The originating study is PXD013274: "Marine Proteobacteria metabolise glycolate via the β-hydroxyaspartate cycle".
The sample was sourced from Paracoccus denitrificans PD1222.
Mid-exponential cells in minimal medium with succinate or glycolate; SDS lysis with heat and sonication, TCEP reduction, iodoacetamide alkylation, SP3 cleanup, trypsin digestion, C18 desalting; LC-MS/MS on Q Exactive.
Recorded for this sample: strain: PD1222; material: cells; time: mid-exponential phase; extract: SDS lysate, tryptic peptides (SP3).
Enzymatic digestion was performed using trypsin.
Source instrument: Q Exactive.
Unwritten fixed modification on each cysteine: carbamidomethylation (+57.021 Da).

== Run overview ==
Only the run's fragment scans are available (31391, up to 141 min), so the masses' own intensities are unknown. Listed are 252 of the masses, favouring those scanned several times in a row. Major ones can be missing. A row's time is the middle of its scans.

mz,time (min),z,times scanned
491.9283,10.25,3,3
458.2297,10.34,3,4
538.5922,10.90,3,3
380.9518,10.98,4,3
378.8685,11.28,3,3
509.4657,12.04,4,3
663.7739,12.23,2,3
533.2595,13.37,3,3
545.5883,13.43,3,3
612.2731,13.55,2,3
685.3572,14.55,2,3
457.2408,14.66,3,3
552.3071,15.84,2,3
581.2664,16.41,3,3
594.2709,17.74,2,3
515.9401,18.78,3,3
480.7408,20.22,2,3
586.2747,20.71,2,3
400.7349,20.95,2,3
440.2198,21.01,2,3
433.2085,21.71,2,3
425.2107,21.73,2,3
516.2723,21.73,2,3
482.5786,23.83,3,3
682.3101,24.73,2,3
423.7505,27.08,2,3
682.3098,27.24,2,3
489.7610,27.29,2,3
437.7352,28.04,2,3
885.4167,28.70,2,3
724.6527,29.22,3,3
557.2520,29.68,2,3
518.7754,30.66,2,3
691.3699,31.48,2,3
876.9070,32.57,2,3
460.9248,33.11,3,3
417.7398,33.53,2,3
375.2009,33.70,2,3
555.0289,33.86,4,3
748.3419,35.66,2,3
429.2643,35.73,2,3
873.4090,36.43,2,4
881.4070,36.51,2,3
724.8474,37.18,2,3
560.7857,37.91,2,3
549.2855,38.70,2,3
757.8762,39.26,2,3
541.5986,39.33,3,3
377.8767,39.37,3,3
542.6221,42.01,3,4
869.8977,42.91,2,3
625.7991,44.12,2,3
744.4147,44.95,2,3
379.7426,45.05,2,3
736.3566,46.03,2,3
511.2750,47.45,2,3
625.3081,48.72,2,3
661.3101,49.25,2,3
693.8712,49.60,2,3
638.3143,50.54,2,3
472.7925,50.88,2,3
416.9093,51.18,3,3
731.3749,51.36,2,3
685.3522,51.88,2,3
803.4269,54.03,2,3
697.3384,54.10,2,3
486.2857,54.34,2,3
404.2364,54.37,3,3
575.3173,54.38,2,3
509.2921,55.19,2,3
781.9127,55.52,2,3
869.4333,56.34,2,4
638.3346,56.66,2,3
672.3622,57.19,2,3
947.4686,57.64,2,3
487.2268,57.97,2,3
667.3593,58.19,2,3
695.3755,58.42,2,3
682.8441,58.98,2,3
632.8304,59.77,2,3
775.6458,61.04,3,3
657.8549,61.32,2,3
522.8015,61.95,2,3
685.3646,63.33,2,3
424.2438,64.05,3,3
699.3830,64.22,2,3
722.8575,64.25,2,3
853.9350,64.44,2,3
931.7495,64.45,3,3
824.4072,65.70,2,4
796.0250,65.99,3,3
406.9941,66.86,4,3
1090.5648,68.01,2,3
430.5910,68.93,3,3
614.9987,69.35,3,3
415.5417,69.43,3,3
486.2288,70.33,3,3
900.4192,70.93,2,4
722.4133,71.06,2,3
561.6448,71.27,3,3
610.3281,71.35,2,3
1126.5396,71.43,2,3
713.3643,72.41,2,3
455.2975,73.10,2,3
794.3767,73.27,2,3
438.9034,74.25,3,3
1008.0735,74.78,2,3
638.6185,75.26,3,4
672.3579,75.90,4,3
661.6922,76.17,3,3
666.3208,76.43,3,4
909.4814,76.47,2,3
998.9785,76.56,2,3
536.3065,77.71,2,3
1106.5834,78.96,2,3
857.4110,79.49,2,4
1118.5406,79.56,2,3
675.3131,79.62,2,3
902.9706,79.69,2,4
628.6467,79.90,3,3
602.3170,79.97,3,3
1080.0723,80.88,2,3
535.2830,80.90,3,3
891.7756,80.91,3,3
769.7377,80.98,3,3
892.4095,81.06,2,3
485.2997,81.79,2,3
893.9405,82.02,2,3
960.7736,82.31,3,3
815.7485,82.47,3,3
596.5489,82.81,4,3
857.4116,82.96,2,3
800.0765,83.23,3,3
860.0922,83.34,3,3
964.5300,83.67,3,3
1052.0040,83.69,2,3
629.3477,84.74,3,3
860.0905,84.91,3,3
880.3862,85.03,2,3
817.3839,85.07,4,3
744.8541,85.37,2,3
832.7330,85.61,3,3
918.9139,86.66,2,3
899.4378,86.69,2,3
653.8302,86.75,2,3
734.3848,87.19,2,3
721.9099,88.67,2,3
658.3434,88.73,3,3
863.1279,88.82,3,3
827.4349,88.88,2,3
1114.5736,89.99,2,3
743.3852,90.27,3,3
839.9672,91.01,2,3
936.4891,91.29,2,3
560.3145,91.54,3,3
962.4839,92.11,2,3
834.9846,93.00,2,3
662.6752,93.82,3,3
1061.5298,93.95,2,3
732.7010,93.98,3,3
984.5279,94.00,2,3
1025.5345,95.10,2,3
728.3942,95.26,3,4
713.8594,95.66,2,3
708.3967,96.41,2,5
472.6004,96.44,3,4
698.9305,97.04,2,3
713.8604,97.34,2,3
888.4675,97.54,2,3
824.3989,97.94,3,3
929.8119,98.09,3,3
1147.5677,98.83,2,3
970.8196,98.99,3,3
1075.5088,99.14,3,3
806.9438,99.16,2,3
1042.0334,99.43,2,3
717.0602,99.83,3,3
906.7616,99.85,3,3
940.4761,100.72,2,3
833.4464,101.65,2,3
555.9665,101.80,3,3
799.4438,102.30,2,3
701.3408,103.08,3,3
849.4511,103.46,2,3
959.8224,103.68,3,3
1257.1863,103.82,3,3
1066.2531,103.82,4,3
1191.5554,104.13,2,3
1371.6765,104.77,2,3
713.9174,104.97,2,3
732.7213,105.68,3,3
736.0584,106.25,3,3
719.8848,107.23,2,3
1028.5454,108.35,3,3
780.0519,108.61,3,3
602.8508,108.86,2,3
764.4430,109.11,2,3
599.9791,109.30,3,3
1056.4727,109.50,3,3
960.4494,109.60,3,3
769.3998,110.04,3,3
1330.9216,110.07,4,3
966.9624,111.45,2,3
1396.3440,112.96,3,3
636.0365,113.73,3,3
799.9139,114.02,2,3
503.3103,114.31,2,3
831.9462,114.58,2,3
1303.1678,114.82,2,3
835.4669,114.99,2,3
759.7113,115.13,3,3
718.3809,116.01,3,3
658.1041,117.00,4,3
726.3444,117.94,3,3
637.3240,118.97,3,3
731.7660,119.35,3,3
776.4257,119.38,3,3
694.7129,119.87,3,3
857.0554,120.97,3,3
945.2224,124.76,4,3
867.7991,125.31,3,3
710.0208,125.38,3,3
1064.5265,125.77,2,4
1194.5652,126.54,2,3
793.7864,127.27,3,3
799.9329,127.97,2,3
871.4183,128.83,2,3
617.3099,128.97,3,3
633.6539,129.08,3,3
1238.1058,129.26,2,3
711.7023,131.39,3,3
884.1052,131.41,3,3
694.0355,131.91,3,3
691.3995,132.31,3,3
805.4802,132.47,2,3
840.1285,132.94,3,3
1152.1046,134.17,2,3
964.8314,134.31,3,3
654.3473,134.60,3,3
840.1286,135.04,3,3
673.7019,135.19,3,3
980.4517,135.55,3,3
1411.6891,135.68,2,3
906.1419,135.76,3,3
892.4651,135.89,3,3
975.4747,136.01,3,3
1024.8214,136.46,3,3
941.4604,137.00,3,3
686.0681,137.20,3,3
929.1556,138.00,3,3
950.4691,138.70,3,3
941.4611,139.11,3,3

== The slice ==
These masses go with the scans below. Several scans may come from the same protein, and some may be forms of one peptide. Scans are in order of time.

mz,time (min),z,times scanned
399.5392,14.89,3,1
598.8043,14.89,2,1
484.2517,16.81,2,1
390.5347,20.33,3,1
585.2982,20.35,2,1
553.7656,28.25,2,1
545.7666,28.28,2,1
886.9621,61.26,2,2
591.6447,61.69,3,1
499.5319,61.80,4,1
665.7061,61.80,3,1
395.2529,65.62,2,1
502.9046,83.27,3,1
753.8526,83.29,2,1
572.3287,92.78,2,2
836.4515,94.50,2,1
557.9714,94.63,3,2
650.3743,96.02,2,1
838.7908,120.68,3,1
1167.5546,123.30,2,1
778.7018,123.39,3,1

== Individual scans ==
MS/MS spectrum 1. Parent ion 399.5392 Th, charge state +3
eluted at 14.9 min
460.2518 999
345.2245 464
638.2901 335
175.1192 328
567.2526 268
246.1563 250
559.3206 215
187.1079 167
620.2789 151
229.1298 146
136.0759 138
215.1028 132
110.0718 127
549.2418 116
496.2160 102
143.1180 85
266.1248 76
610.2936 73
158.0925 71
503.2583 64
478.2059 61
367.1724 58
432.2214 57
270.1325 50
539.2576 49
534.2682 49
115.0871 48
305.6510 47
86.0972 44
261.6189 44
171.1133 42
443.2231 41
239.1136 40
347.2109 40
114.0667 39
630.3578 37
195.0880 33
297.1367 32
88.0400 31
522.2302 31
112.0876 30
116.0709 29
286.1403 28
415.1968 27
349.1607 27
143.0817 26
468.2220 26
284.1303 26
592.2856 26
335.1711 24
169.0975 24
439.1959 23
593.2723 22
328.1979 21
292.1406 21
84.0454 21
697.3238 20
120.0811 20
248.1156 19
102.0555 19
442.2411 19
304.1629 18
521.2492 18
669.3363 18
Likeliest peptide: AGHTEAAVDVAR (0.99)
Interpreted peaks:
460.2518  y4
345.2245  y3
638.2901  b7
175.1192  y1
567.2526  b6
246.1563  y2
559.3206  y5
187.1079  int. VD-28
620.2789  b7-18
229.1298  y2-17
215.1028  int. VD
110.0718  imm. H
549.2418  b6-18
496.2160  b5
143.1180  int. AV-28
266.1248  b3
610.2936  a7
158.0925  y1-17
478.2059  b5-18
367.1724  b4
539.2576  a6
115.0871  int. AA-28
171.1133  int. AV
443.2231  y4-17
239.1136  int. HT
630.3578  y6
195.0880  int. GH
88.0400  imm. D
112.0876  imm. R-17
286.1403  int. AVD
349.1607  b4-18
143.0817  int. AA
468.2220  a5
284.1303  b6^2
439.1959  int. HTEA
328.1979  y3-17
84.0454  imm. E-18
248.1156  b3-18
102.0555  imm. E
442.2411  y4-18

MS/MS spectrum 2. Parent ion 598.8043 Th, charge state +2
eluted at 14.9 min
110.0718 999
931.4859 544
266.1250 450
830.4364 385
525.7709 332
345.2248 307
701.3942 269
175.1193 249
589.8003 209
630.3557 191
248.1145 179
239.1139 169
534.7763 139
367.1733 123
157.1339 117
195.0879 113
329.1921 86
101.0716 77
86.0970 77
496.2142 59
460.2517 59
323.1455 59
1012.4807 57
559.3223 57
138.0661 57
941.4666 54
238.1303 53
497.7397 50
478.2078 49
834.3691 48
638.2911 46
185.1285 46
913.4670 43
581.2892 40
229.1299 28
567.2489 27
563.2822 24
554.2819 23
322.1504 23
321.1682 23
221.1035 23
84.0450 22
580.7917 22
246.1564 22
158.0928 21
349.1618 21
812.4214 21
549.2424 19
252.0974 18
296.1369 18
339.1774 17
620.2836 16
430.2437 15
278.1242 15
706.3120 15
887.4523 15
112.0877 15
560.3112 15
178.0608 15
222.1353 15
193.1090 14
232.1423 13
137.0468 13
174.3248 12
The same neutral mass as scan 1, at another charge and at about the same time. Shared peaks include scan 1's b6, b7, y1, y2, y3, y4, y5 and y6.
Likeliest peptide: AGHTEAAVDVAR (0.99)
Interpreted peaks:
110.0718  imm. H
931.4859  y9
266.1250  b3
830.4364  y8
525.7709  y10-18^2
345.2248  y3
701.3942  y7
175.1193  y1
589.8003  parent-18^2
630.3557  y6
248.1145  b3-18
239.1139  int. HT
534.7763  y10^2
367.1733  b4
195.0879  int. GH
101.0716  a2
496.2142  b5
460.2517  y4
559.3223  y5
238.1303  a3
478.2078  b5-18
834.3691  b9-18
638.2911  b7
913.4670  y9-18
229.1299  y2-17
567.2489  b6
563.2822  y11^2
554.2819  y11-18^2
221.1035  int. HT-18
84.0450  imm. E-18
246.1564  y2
158.0928  y1-17
349.1618  b4-18
812.4214  y8-18
549.2424  b6-18
296.1369  int. GHT
339.1774  a4
620.2836  b7-18
278.1242  int. GHT-18
112.0877  imm. R-17

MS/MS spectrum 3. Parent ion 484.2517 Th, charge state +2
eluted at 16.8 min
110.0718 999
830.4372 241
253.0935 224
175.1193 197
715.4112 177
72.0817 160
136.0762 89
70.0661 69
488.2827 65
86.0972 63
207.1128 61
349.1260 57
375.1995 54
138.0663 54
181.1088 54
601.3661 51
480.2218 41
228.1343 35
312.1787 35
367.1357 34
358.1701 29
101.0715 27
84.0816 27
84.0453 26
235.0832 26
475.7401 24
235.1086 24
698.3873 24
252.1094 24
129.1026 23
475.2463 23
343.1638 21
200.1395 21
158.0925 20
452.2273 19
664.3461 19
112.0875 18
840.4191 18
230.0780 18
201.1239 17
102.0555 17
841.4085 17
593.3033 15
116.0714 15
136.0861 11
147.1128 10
Likeliest peptide: HDNLIAER (0.99)
Interpreted peaks:
110.0718  imm. H
830.4372  y7
253.0935  b2
175.1193  y1
715.4112  y6
488.2827  y4
86.0972  imm. L/I
349.1260  b3-18
375.1995  y3
601.3661  y5
480.2218  b4
228.1343  int. NL
367.1357  b3
358.1701  y3-17
84.0453  imm. E-18
235.0832  b2-18
475.7401  parent-17^2
698.3873  y6-17
475.2463  parent-18^2
343.1638  int. DNL
200.1395  int. NL-28
158.0925  y1-17
452.2273  a4
664.3461  b6
112.0875  imm. R-17
230.0780  int. DN
102.0555  imm. E
593.3033  b5

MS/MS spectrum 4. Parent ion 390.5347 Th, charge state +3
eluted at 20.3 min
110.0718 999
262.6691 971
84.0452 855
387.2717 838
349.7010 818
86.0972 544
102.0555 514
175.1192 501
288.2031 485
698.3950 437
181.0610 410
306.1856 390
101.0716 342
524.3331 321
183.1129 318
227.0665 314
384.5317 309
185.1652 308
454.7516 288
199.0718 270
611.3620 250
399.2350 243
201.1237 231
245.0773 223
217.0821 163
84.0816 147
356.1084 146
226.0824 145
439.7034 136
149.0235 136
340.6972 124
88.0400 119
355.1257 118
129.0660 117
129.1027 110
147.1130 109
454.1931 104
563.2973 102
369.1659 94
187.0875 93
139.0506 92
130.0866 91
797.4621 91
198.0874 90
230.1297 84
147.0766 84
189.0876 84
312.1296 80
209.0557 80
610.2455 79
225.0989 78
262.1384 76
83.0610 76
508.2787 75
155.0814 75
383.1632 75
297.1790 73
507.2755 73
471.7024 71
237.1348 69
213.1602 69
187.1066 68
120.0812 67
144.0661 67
Likeliest peptide: QDEVSSHVLR (0.99)
Interpreted peaks:
110.0718  imm. H
262.6691  y4^2
84.0452  imm. E-18
387.2717  y3
349.7010  y6^2
86.0972  imm. L/I
102.0555  imm. E
175.1192  y1
288.2031  y2
698.3950  y6
306.1856  y5^2
101.0716  a1
524.3331  y4
227.0665  b2-17
384.5317  parent-18^3
185.1652  int. VL-28
454.7516  y8-18^2
611.3620  y5
399.2350  y7^2
245.0773  int. DE
217.0821  int. DE-28
356.1084  b3-17
226.0824  b2-18
340.6972  y6-18^2
88.0400  imm. D
355.1257  b3-18
454.1931  b4-18
797.4621  y7
312.1296  int. SSH
225.0989  int. SH
383.1632  b7-18^2
297.1790  y5-18^2
237.1348  int. HV
213.1602  int. VL
187.1066  int. VS

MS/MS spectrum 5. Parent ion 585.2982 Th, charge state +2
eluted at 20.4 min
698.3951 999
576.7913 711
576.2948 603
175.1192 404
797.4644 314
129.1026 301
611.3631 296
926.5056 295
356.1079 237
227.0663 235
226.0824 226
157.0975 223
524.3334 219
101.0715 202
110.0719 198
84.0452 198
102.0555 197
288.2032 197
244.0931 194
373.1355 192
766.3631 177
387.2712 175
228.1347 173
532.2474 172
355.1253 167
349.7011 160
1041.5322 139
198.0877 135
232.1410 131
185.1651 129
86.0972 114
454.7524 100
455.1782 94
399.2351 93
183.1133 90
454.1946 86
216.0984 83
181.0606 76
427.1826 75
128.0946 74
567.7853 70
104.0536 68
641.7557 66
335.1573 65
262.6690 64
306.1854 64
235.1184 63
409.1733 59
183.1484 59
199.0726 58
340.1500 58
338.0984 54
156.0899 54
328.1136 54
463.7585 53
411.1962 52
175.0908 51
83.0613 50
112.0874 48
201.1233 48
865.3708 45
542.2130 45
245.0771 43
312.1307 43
Same neutral mass as scan 4, at another charge and at about the same time. The peaks in common include scan 4's y3, y4, y5, y5^2, y6, y6^2, y7 and y7^2.
Likeliest peptide: QDEVSSHVLR (0.99)
Interpreted peaks:
698.3951  y6
576.7913  parent-17^2
576.2948  parent-18^2
175.1192  y1
797.4644  y7
611.3631  y5
926.5056  y8
356.1079  b3-17
227.0663  b2-17
226.0824  b2-18
524.3334  y4
101.0715  a1
110.0719  imm. H
84.0452  imm. E-18
102.0555  imm. E
288.2032  y2
244.0931  b2
373.1355  b3
387.2712  y3
355.1253  b3-18
349.7011  y6^2
1041.5322  y9
86.0972  imm. L/I
454.7524  y8-18^2
455.1782  b4-17
399.2351  y7^2
454.1946  b4-18
216.0984  a2
306.1854  y5^2
463.7585  y8^2
411.1962  int. VSSH
112.0874  imm. R-17
865.3708  b8-17
542.2130  b5-17
245.0771  int. DE
312.1307  int. SSH

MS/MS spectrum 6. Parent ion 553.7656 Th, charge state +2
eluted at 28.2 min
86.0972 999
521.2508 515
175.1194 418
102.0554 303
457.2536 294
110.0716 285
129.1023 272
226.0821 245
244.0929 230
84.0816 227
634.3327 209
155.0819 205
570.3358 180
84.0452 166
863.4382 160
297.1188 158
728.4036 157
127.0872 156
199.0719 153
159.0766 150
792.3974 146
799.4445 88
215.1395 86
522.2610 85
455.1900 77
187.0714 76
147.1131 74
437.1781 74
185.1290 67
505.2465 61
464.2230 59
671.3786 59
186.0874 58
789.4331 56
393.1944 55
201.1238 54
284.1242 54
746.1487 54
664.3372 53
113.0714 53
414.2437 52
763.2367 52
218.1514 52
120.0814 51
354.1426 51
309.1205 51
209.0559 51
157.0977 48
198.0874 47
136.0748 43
Likeliest peptide: ENAGTLGAAM(+15.99)R (0.99)
Interpreted peaks:
86.0972  imm. L/I
521.2508  y5
175.1194  y1
102.0554  a1
457.2536  y5-64
226.0821  b2-18
244.0929  b2
634.3327  y6
570.3358  y6-64
84.0452  imm. E-18
863.4382  y9
297.1188  b3-18
728.4036  y8-64
159.0766  int. GT
792.3974  y8
799.4445  y9-64
215.1395  int. TL
455.1900  b5-18
464.2230  y4
671.3786  y7-64
186.0874  int. NA
393.1944  y3
354.1426  b4-18

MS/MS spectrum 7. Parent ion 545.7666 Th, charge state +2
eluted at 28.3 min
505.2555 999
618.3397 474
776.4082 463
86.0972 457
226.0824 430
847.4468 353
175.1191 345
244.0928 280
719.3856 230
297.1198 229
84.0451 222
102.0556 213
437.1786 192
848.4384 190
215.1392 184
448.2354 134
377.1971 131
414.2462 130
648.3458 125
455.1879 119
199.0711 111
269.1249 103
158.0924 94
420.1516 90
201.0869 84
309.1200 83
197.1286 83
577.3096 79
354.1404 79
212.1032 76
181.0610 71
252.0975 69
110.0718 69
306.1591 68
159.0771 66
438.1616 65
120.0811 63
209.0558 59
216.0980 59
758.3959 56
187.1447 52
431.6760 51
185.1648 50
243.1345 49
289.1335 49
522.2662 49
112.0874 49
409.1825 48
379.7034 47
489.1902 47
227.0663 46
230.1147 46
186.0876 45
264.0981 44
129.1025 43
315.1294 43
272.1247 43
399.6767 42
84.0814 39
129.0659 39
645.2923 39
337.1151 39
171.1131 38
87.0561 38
Compared with scan 6, this peptide measures about 16.00 Da lighter. Shared peaks include that scan's b2 and y1. Moved by the same mass: that scan's y3 to 377.1971, y4 to 448.2354, y5 to 505.2555, y6 to 618.3397, y8 to 776.4082.
Likeliest peptide: ENAGTLGAAMR (0.90)
Interpreted peaks:
505.2555  y5
618.3397  y6
776.4082  y8
86.0972  imm. L/I
226.0824  b2-18
847.4468  y9
175.1191  y1
244.0928  b2
719.3856  y7
297.1198  b3-18
84.0451  imm. E-18
102.0556  a1
215.1392  int. TL
448.2354  y4
377.1971  y3
455.1879  b5-18
158.0924  y1-17
197.1286  int. TL-18
354.1404  b4-18
212.1032  int. AGT-18
306.1591  y2
159.0771  int. GT
216.0980  a2
758.3959  y8-18
187.1447  int. TL-28
289.1335  y2-17
112.0874  imm. R-17
379.7034  y8-18^2
227.0663  b2-17
230.1147  int. AGT
186.0876  int. NA
315.1294  b3
129.0659  int. AG
171.1131  int. LG
87.0561  imm. N

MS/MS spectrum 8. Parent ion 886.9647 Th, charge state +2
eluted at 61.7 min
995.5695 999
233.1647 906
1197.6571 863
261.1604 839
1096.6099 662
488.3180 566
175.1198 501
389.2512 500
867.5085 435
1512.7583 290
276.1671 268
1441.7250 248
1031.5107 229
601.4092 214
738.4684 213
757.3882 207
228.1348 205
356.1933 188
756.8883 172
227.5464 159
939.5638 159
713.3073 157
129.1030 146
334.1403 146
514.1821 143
Likeliest peptide: IFADETTGAEHIVLTR (0.99)
Interpreted peaks:
995.5695  y9
233.1647  a2
1197.6571  y11
261.1604  b2
1096.6099  y10
488.3180  y4
175.1198  y1
389.2512  y3
867.5085  y7
1512.7583  y14
276.1671  y2
1441.7250  y13
601.4092  y5
738.4684  y6
757.3882  y14^2 iso1
756.8883  y14^2
334.1403  int. FAD

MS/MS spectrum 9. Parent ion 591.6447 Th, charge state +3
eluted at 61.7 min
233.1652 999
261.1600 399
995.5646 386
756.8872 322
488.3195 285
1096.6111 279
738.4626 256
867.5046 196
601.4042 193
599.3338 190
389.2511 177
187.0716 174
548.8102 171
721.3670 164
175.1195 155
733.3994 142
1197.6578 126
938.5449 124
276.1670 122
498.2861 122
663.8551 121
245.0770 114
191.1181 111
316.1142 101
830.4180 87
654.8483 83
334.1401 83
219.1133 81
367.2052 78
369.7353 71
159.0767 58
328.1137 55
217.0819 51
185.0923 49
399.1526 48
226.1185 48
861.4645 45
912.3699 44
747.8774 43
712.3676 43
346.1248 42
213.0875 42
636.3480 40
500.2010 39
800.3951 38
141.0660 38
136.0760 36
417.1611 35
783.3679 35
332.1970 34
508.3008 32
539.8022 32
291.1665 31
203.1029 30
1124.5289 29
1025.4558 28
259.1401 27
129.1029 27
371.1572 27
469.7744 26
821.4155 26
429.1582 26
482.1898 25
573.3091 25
Same neutral mass as scan 8, at another charge and at about the same time. Recurring here: scan 8's y4, y5, y6, y7, y9, y10, y11 and y14^2.
Likeliest peptide: IFADETTGAEHIVLTR (0.99)
Interpreted peaks:
233.1652  a2
261.1600  b2
995.5646  y9
756.8872  y14^2
488.3195  y4
1096.6111  y10
738.4626  y6
867.5046  y7
601.4042  y5
599.3338  y11^2
389.2511  y3
187.0716  int. AD
548.8102  y10^2
721.3670  y13^2
175.1195  y1
1197.6578  y11
938.5449  y8
276.1670  y2
498.2861  y9^2
663.8551  y12^2
245.0770  int. DE
191.1181  int. FA-28
316.1142  int. ADE
830.4180  y15^2
654.8483  y12-18^2
334.1401  int. FAD
219.1133  int. FA
369.7353  y6^2
159.0767  int. TG
328.1137  int. DET-18
217.0819  int. DE-28
185.0923  int. TT-18
747.8774  y14-18^2
712.3676  y13-18^2
346.1248  int. DET
141.0660  int. TG-18
417.1611  int. ADET
332.1970  b3
539.8022  y10-18^2
203.1029  int. TT
259.1401  y2-17
469.7744  y8^2
821.4155  y15-18^2

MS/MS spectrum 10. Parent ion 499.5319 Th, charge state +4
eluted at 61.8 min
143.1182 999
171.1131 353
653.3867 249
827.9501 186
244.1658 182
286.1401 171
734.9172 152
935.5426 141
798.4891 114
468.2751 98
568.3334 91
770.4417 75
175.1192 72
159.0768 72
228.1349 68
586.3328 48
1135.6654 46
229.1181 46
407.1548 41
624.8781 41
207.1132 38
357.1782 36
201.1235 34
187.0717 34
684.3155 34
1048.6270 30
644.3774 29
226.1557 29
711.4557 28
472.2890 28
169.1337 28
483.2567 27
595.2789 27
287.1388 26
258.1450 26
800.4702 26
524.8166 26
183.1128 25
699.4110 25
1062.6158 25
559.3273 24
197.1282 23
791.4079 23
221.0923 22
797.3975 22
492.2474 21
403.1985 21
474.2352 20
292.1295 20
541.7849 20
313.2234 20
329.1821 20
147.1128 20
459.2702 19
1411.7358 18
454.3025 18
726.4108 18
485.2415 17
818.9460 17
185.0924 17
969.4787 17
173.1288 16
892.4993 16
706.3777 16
Likeliest peptide: AVGLDAYGLSIHSTRPIPK (0.99)
Interpreted peaks:
143.1182  a2
171.1131  b2
653.3867  y12^2
827.9501  y15^2
244.1658  y2
286.1401  int. GLD
734.9172  y13^2
935.5426  y8
798.4891  y7
468.2751  y8^2
568.3334  y10^2
770.4417  y14^2
159.0768  int. DA-28
228.1349  b3
1135.6654  y10
229.1181  int. LD
407.1548  int. DAYG
624.8781  y11^2
357.1782  int. GLDA
201.1235  int. LS
187.0717  int. DA
1048.6270  y9
644.3774  y12-18^2
226.1557  y2-18
711.4557  y6
258.1450  int. GLS
524.8166  y9^2
183.1128  int. LS-18
559.3273  y10-18^2
221.0923  int. YG
292.1295  int. AYG
147.1128  y1
459.2702  y8-18^2
454.3025  y4
726.4108  y13-17^2
818.9460  y15-18^2
173.1288  int. LS-28
Probably mixed in: HPYTQGLLNSLPR [z=3] - y1 175.1192, y4 472.2890, y5 586.3328, b6 684.3155, y6 699.4110, b7 797.3975

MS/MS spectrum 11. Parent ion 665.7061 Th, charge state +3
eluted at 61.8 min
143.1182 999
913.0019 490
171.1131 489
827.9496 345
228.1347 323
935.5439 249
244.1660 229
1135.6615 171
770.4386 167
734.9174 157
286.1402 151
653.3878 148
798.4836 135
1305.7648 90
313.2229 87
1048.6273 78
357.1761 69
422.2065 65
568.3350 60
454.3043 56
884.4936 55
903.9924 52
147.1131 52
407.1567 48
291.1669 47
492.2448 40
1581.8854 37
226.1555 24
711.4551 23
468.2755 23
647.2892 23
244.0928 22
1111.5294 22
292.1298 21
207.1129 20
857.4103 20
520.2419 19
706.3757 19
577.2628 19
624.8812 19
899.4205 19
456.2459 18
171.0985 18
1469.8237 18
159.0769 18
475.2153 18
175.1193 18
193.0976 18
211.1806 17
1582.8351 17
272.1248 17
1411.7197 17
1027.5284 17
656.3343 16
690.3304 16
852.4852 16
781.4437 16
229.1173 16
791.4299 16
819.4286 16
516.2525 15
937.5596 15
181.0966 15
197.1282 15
Same neutral mass as scan 10, at another charge and at about the same time. Recurring here: that scan's y9, y10, y10^2, y11^2, y12^2, y13^2, y14^2 and y15^2.
Likeliest peptide: AVGLDAYGLSIHSTRPIPK (0.99)
Interpreted peaks:
143.1182  a2
913.0019  y17^2
171.1131  b2
827.9496  y15^2
228.1347  b3
935.5439  y8
244.1660  y2
1135.6615  y10
770.4386  y14^2
734.9174  y13^2
286.1402  int. GLD
653.3878  y12^2
798.4836  y7
1305.7648  y12
1048.6273  y9
357.1761  int. GLDA
568.3350  y10^2
454.3043  y4
884.4936  y16^2
903.9924  y17-18^2
147.1131  y1
407.1567  int. DAYG
226.1555  y2-18
711.4551  y6
468.2755  y8^2
292.1298  int. AYG
624.8812  y11^2
456.2459  b5
229.1173  int. LD

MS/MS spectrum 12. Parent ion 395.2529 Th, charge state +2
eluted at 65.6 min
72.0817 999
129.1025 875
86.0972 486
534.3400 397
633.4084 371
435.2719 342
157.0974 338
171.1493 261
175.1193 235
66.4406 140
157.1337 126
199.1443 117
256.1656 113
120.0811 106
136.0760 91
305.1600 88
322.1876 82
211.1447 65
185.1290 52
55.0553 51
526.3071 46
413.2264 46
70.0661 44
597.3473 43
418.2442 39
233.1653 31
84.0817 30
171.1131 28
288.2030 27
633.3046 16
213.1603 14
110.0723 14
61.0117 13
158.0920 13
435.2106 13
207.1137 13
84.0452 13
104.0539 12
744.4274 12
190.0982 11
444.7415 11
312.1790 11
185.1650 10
Likeliest peptide: GVVVLFR (0.99)
Interpreted peaks:
72.0817  imm. V
129.1025  a2
86.0972  imm. L/I
534.3400  y4
633.4084  y5
435.2719  y3
157.0974  b2
171.1493  int. VV-28
175.1193  y1
199.1443  int. VV
256.1656  b3
120.0811  imm. F
305.1600  y2-17
322.1876  y2
418.2442  y3-17
213.1603  int. VL
158.0920  y1-17
185.1650  int. VL-28

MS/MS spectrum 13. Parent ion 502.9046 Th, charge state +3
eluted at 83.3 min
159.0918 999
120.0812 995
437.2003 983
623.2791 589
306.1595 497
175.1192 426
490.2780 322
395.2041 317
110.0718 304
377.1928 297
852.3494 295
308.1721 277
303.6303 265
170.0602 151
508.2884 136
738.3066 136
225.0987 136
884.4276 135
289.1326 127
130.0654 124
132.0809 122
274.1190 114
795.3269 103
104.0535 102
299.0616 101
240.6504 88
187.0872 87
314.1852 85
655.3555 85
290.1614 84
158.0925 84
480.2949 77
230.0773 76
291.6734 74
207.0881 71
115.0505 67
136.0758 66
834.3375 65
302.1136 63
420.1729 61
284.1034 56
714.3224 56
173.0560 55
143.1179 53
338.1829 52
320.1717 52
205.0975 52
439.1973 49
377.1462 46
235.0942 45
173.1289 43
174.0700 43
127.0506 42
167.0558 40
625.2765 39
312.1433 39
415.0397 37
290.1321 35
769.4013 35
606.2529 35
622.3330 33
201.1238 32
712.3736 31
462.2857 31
Likeliest peptide: AVHSIFGGDWMMR (0.99)
Interpreted peaks:
159.0918  imm. W
120.0812  imm. F
437.2003  y3
623.2791  y4
306.1595  y2
175.1192  y1
490.2780  b5-18
395.2041  b4
110.0718  imm. H
377.1928  b4-18
852.3494  y7
308.1721  b3
303.6303  y4-17^2
508.2884  b5
738.3066  y5
225.0987  int. HS
884.4276  b9
289.1326  y2-17
274.1190  int. DW-28
795.3269  y6
104.0535  imm. M
655.3555  b6
290.1614  b3-18
158.0925  y1-17
480.2949  a5
230.0773  int. GGD
207.0881  int. HS-18
115.0505  int. GG
834.3375  y7-18
302.1136  int. DW
420.1729  y3-17
173.0560  int. GD
143.1179  a2
338.1829  int. HSI
320.1717  int. HSI-18
205.0975  int. FG
377.1462  int. FGGD
173.1289  int. SI-28
312.1433  y4^2
769.4013  b8
606.2529  y4-17
201.1238  int. SI
712.3736  b7

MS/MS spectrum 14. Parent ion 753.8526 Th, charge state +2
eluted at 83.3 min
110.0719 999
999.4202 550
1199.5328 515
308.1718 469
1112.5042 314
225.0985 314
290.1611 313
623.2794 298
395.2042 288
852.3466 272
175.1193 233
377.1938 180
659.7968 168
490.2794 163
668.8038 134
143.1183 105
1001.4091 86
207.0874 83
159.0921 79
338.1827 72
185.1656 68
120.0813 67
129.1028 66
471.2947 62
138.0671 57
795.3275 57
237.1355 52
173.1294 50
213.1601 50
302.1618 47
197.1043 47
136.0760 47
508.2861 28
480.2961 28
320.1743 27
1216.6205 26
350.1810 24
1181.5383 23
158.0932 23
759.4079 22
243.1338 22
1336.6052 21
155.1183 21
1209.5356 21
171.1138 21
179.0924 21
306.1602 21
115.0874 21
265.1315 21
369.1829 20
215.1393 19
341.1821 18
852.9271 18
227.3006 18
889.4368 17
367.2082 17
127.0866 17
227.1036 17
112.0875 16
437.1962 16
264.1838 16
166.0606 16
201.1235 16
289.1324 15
Same neutral mass as scan 13, in a different charge state and at about the same time. The peaks in common include scan 13's b4, b5, y1, y2, y3, y4, y6 and y7.
Likeliest peptide: AVHSIFGGDWMMR (0.99)
Interpreted peaks:
110.0719  imm. H
999.4202  y8
1199.5328  y10
308.1718  b3
1112.5042  y9
225.0985  int. HS
290.1611  b3-18
623.2794  y4
395.2042  b4
852.3466  y7
175.1193  y1
377.1938  b4-18
659.7968  y11-18^2
490.2794  b5-18
668.8038  y11^2
143.1183  a2
207.0874  int. HS-18
159.0921  imm. W
338.1827  int. HSI
120.0813  imm. F
795.3275  y6
237.1355  int. VH
173.1294  int. SI-28
197.1043  int. HS-28
508.2861  b5
480.2961  a5
320.1743  int. HSI-18
158.0932  y1-17
1336.6052  y11
171.1138  b2
306.1602  y2
367.2082  a4
112.0875  imm. R-17
437.1962  y3
201.1235  int. SI
289.1324  y2-17

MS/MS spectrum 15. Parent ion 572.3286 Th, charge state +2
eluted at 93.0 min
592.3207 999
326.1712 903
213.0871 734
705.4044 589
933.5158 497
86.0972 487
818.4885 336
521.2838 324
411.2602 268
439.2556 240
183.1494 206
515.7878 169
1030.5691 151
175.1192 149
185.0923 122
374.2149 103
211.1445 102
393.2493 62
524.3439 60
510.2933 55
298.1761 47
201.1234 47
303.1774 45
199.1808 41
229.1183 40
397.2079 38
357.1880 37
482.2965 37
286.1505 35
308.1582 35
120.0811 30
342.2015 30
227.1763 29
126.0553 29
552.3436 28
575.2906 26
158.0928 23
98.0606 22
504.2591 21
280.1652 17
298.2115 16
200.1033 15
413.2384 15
Likeliest peptide: LPDLIAFAQR (0.99)
Interpreted peaks:
592.3207  y5
326.1712  b3
213.0871  int. PD
705.4044  y6
933.5158  y8
86.0972  imm. L/I
818.4885  y7
521.2838  y4
411.2602  a4
439.2556  b4
183.1494  a2
515.7878  y9^2
1030.5691  y9
175.1192  y1
185.0923  int. PD-28
374.2149  y3
211.1445  b2
524.3439  a5
510.2933  int. PDLIA
298.1761  a3
201.1234  int. DL-28
303.1774  y2
199.1808  int. LI-28
229.1183  int. DL
357.1880  y3-17
286.1505  y2-17
308.1582  b3-18
120.0811  imm. F
342.2015  int. DLI
227.1763  int. LI
552.3436  b5
575.2906  y5-17
158.0928  y1-17
504.2591  y4-17
298.2115  int. LIA
200.1033  int. AQ
413.2384  int. DLIA

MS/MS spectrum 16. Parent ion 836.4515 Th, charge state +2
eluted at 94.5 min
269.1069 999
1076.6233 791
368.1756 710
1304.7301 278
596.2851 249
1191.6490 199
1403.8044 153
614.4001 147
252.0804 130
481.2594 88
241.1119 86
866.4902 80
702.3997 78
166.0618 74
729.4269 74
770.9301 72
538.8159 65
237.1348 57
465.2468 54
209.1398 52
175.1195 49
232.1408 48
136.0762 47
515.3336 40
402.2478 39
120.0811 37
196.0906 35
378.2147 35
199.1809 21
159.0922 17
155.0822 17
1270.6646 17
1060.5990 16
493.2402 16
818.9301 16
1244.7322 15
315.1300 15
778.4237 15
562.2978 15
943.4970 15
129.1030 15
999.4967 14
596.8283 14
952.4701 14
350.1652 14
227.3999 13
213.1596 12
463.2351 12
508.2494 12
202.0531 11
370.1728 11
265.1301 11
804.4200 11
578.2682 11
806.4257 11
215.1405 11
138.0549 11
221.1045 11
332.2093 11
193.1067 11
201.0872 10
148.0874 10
Likeliest peptide: MHVLDPLHDVLGIGR (0.99)
Interpreted peaks:
269.1069  b2
1076.6233  y10
368.1756  b3
1304.7301  y12
596.2851  b5
1191.6490  y11
1403.8044  y13
614.4001  y6
481.2594  b4
241.1119  a2
866.4902  y8
702.3997  y13^2
729.4269  y7
770.9301  y14^2
538.8159  y10^2
237.1348  int. HV
465.2468  int. HVLD
209.1398  int. HV-28
175.1195  y1
232.1408  y2
515.3336  y5
402.2478  y4
1270.6646  b11
562.2978  int. PLHDV
350.1652  b3-18
213.1596  int. VL
463.2351  b8-18^2
806.4257  b7

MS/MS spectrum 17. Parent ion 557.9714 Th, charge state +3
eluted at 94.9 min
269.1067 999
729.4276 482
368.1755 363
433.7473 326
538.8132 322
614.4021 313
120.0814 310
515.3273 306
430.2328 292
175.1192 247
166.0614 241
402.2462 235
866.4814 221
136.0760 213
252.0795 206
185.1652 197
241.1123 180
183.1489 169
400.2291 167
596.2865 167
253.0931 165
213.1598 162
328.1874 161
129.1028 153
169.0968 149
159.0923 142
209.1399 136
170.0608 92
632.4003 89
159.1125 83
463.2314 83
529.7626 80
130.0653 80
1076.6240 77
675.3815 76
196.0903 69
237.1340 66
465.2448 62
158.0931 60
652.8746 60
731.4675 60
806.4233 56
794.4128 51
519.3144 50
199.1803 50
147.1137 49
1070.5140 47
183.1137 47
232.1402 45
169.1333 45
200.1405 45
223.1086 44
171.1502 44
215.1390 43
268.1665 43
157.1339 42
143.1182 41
The same neutral mass as scan 16, in a different charge state and at about the same time. Recurring here: scan 16's y2, y4, y5, y6, y7, y8, y10 and y10^2.
Likeliest peptide: MHVLDPLHDVLGIGR (0.99)
Interpreted peaks:
269.1067  b2
729.4276  y7
368.1755  b3
433.7473  y8^2
538.8132  y10^2
614.4021  y6
515.3273  y5
175.1192  y1
402.2462  y4
866.4814  y8
185.1652  int. VL-28
241.1123  a2
596.2865  b5
253.0931  int. HD
213.1598  int. VL
328.1874  int. VLD
209.1399  int. HV-28
463.2314  int. DPLH
529.7626  b9^2
1076.6240  y10
675.3815  int. PLHDVL
237.1340  int. HV
465.2448  int. HVLD
158.0931  y1-17
652.8746  y12^2
806.4233  b7
232.1402  y2

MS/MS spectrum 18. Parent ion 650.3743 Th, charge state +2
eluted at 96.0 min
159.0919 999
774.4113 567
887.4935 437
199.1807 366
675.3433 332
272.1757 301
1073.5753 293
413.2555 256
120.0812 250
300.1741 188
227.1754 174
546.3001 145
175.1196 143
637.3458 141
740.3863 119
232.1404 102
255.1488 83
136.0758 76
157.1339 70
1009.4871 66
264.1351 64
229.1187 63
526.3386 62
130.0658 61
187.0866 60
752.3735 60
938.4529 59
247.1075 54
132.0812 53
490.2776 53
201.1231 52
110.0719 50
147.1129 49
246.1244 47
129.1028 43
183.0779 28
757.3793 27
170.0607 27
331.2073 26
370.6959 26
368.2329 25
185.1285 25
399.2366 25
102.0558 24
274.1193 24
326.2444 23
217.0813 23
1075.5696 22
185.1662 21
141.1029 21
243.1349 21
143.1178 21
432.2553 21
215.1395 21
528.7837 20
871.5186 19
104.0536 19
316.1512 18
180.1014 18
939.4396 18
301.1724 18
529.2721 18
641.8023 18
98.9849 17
Likeliest peptide: LLWLVENTVGR (0.99)
Interpreted peaks:
159.0919  imm. W
774.4113  y7
887.4935  y8
199.1807  a2
675.3433  y6
1073.5753  y9
413.2555  b3
227.1754  b2
546.3001  y5
175.1196  y1
232.1404  y2
229.1187  int. VE
526.3386  b4
201.1231  int. TV
757.3793  y7-17
331.2073  y3
399.2366  int. WLV
102.0558  imm. E
432.2553  y4
529.2721  y5-17

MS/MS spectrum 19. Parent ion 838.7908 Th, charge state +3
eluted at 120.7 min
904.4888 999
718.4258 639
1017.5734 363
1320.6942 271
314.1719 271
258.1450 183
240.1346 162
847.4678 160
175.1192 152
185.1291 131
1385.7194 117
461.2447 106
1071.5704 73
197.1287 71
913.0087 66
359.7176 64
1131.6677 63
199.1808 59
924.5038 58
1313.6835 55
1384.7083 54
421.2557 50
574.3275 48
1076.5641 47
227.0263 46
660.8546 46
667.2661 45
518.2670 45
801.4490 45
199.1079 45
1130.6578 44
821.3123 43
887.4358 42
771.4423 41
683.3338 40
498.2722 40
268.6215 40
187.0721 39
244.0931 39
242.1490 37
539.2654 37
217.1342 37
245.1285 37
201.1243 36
Likeliest peptide: IAEIFGPTIQGEGALIGEPTVFVR (0.90)
Interpreted peaks:
904.4888  y8
718.4258  y6
1017.5734  y9
314.1719  b3
847.4678  y7
175.1192  y1
185.1291  b2
359.7176  y6^2
1313.6835  b13
1384.7083  b14
421.2557  y3
574.3275  b5
199.1079  int. PT
1130.6578  y10
187.0721  int. GE
244.0931  int. GEG
242.1490  int. IQ
201.1243  int. TV

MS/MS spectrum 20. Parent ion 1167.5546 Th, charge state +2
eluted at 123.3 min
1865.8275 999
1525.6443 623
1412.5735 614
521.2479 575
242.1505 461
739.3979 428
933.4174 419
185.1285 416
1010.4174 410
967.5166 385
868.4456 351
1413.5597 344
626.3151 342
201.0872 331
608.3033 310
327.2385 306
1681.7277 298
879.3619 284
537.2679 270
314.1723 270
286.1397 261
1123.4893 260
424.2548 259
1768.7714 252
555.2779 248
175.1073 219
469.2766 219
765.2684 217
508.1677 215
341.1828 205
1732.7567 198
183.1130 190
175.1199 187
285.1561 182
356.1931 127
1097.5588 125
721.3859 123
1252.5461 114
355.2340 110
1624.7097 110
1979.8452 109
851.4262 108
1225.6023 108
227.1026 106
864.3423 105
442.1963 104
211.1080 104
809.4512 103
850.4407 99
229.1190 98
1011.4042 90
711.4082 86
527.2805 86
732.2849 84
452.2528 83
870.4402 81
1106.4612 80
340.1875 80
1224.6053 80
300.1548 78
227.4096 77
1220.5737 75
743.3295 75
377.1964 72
Likeliest peptide: LAGLNPSGVICEIMNEDGSMAR (0.90)
Interpreted peaks:
1865.8275  y17
1525.6443  y13
1412.5735  y12
521.2479  y5
242.1505  b3
933.4174  y17^2
185.1285  b2
1010.4174  y9
327.2385  a4
1681.7277  y15
879.3619  y8
1123.4893  y10
1768.7714  y16
469.2766  b5
341.1828  int. PSGV
175.1199  y1
285.1561  int. GLN
356.1931  int. AGLN
1252.5461  y11
355.2340  b4
1624.7097  y14
1979.8452  y18
809.4512  b9
452.2528  b5-17
1106.4612  y10-17
377.1964  y3

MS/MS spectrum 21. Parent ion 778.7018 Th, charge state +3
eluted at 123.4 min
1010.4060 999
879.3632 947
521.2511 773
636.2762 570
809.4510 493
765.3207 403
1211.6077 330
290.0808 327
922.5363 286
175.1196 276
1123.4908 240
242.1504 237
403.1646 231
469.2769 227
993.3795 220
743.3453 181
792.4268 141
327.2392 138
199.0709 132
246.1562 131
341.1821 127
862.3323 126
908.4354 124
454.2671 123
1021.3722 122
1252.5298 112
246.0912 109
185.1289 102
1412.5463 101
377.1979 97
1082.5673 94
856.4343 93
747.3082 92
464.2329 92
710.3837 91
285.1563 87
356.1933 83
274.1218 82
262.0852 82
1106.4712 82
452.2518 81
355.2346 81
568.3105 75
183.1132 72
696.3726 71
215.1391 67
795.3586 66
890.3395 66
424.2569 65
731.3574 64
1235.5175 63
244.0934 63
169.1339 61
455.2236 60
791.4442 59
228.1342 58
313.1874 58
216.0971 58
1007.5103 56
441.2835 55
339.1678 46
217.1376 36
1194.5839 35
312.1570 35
Same neutral mass as scan 20, at another charge and at about the same time. The peaks in common include that scan's b9, y1, y3, y5, y8, y9, y10 and y11.
Likeliest peptide: LAGLNPSGVICEIMNEDGSMAR (0.99)
Interpreted peaks:
1010.4060  y9
879.3632  y8
521.2511  y5
636.2762  y6
809.4510  b9
765.3207  y7
1211.6077  b12
290.0808  int. CE
922.5363  b10
175.1196  y1
1123.4908  y10
242.1504  b3
403.1646  int. ICE
469.2769  b5
993.3795  y9-17
792.4268  b9-17
327.2392  a4
246.1562  y2
341.1821  int. PSGV
862.3323  y8-17
454.2671  int. PSGVI
1252.5298  y11
246.0912  int. MN
185.1289  b2
377.1979  y3
1082.5673  b11
747.3082  y7-18
464.2329  y4
710.3837  b8
285.1563  int. GLN
356.1933  int. AGLN
274.1218  int. IC
262.0852  int. CE-28
1106.4712  y10-17
452.2518  b5-17
355.2346  b4
244.0934  int. NE
791.4442  b9-18
228.1342  int. LN
216.0971  int. NE-28
441.2835  a5
1194.5839  b12-17

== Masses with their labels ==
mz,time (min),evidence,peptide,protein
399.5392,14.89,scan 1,AGHTEAAVDVAR,ribB
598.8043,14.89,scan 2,AGHTEAAVDVAR,ribB
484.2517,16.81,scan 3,HDNLIAER,ribB
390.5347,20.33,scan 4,QDEVSSHVLR,ribB
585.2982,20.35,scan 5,QDEVSSHVLR,ribB
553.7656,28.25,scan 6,ENAGTLGAAM(+15.99)R,ribB
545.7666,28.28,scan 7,ENAGTLGAAMR,ribB
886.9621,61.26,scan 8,IFADETTGAEHIVLTR,ribB
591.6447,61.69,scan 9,IFADETTGAEHIVLTR,ribB
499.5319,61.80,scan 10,AVGLDAYGLSIHSTRPIPK,ribB
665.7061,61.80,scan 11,AVGLDAYGLSIHSTRPIPK,ribB
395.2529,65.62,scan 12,GVVVLFR,ribB
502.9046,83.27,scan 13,AVHSIFGGDWMMR,ribB
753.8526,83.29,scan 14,AVHSIFGGDWMMR,ribB
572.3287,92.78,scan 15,LPDLIAFAQR,ribB
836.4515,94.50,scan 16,MHVLDPLHDVLGIGR,ribB
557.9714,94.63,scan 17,MHVLDPLHDVLGIGR,ribB
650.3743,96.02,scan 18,LLWLVENTVGR,queE
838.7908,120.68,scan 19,IAEIFGPTIQGEGALIGEPTVFVR,queE
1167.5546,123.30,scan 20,LAGLNPSGVICEIMNEDGSMAR,ribB
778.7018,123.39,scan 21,LAGLNPSGVICEIMNEDGSMAR,ribB

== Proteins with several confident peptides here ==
- Scans 1, 2, 3, 4, 5, 6, 7, 8, 9, 10, 11, 12, 13, 14, 15, 16, 17, 20 and 21: 11 peptides of 3,4-dihydroxy-2-butanone 4-phosphate synthase (ribB, A1B2B1). These scans cover residues 155-198, 216-223, 227-255, 268-293, 301-307, 316-325 and 353-371 of its 372 residues.
- Scans 18 and 19: 2 peptides of 7-carboxy-7-deazaguanine synthase (queE, A1B9Q3). These scans cover residues 5-28 and 203-213 of its 235 residues.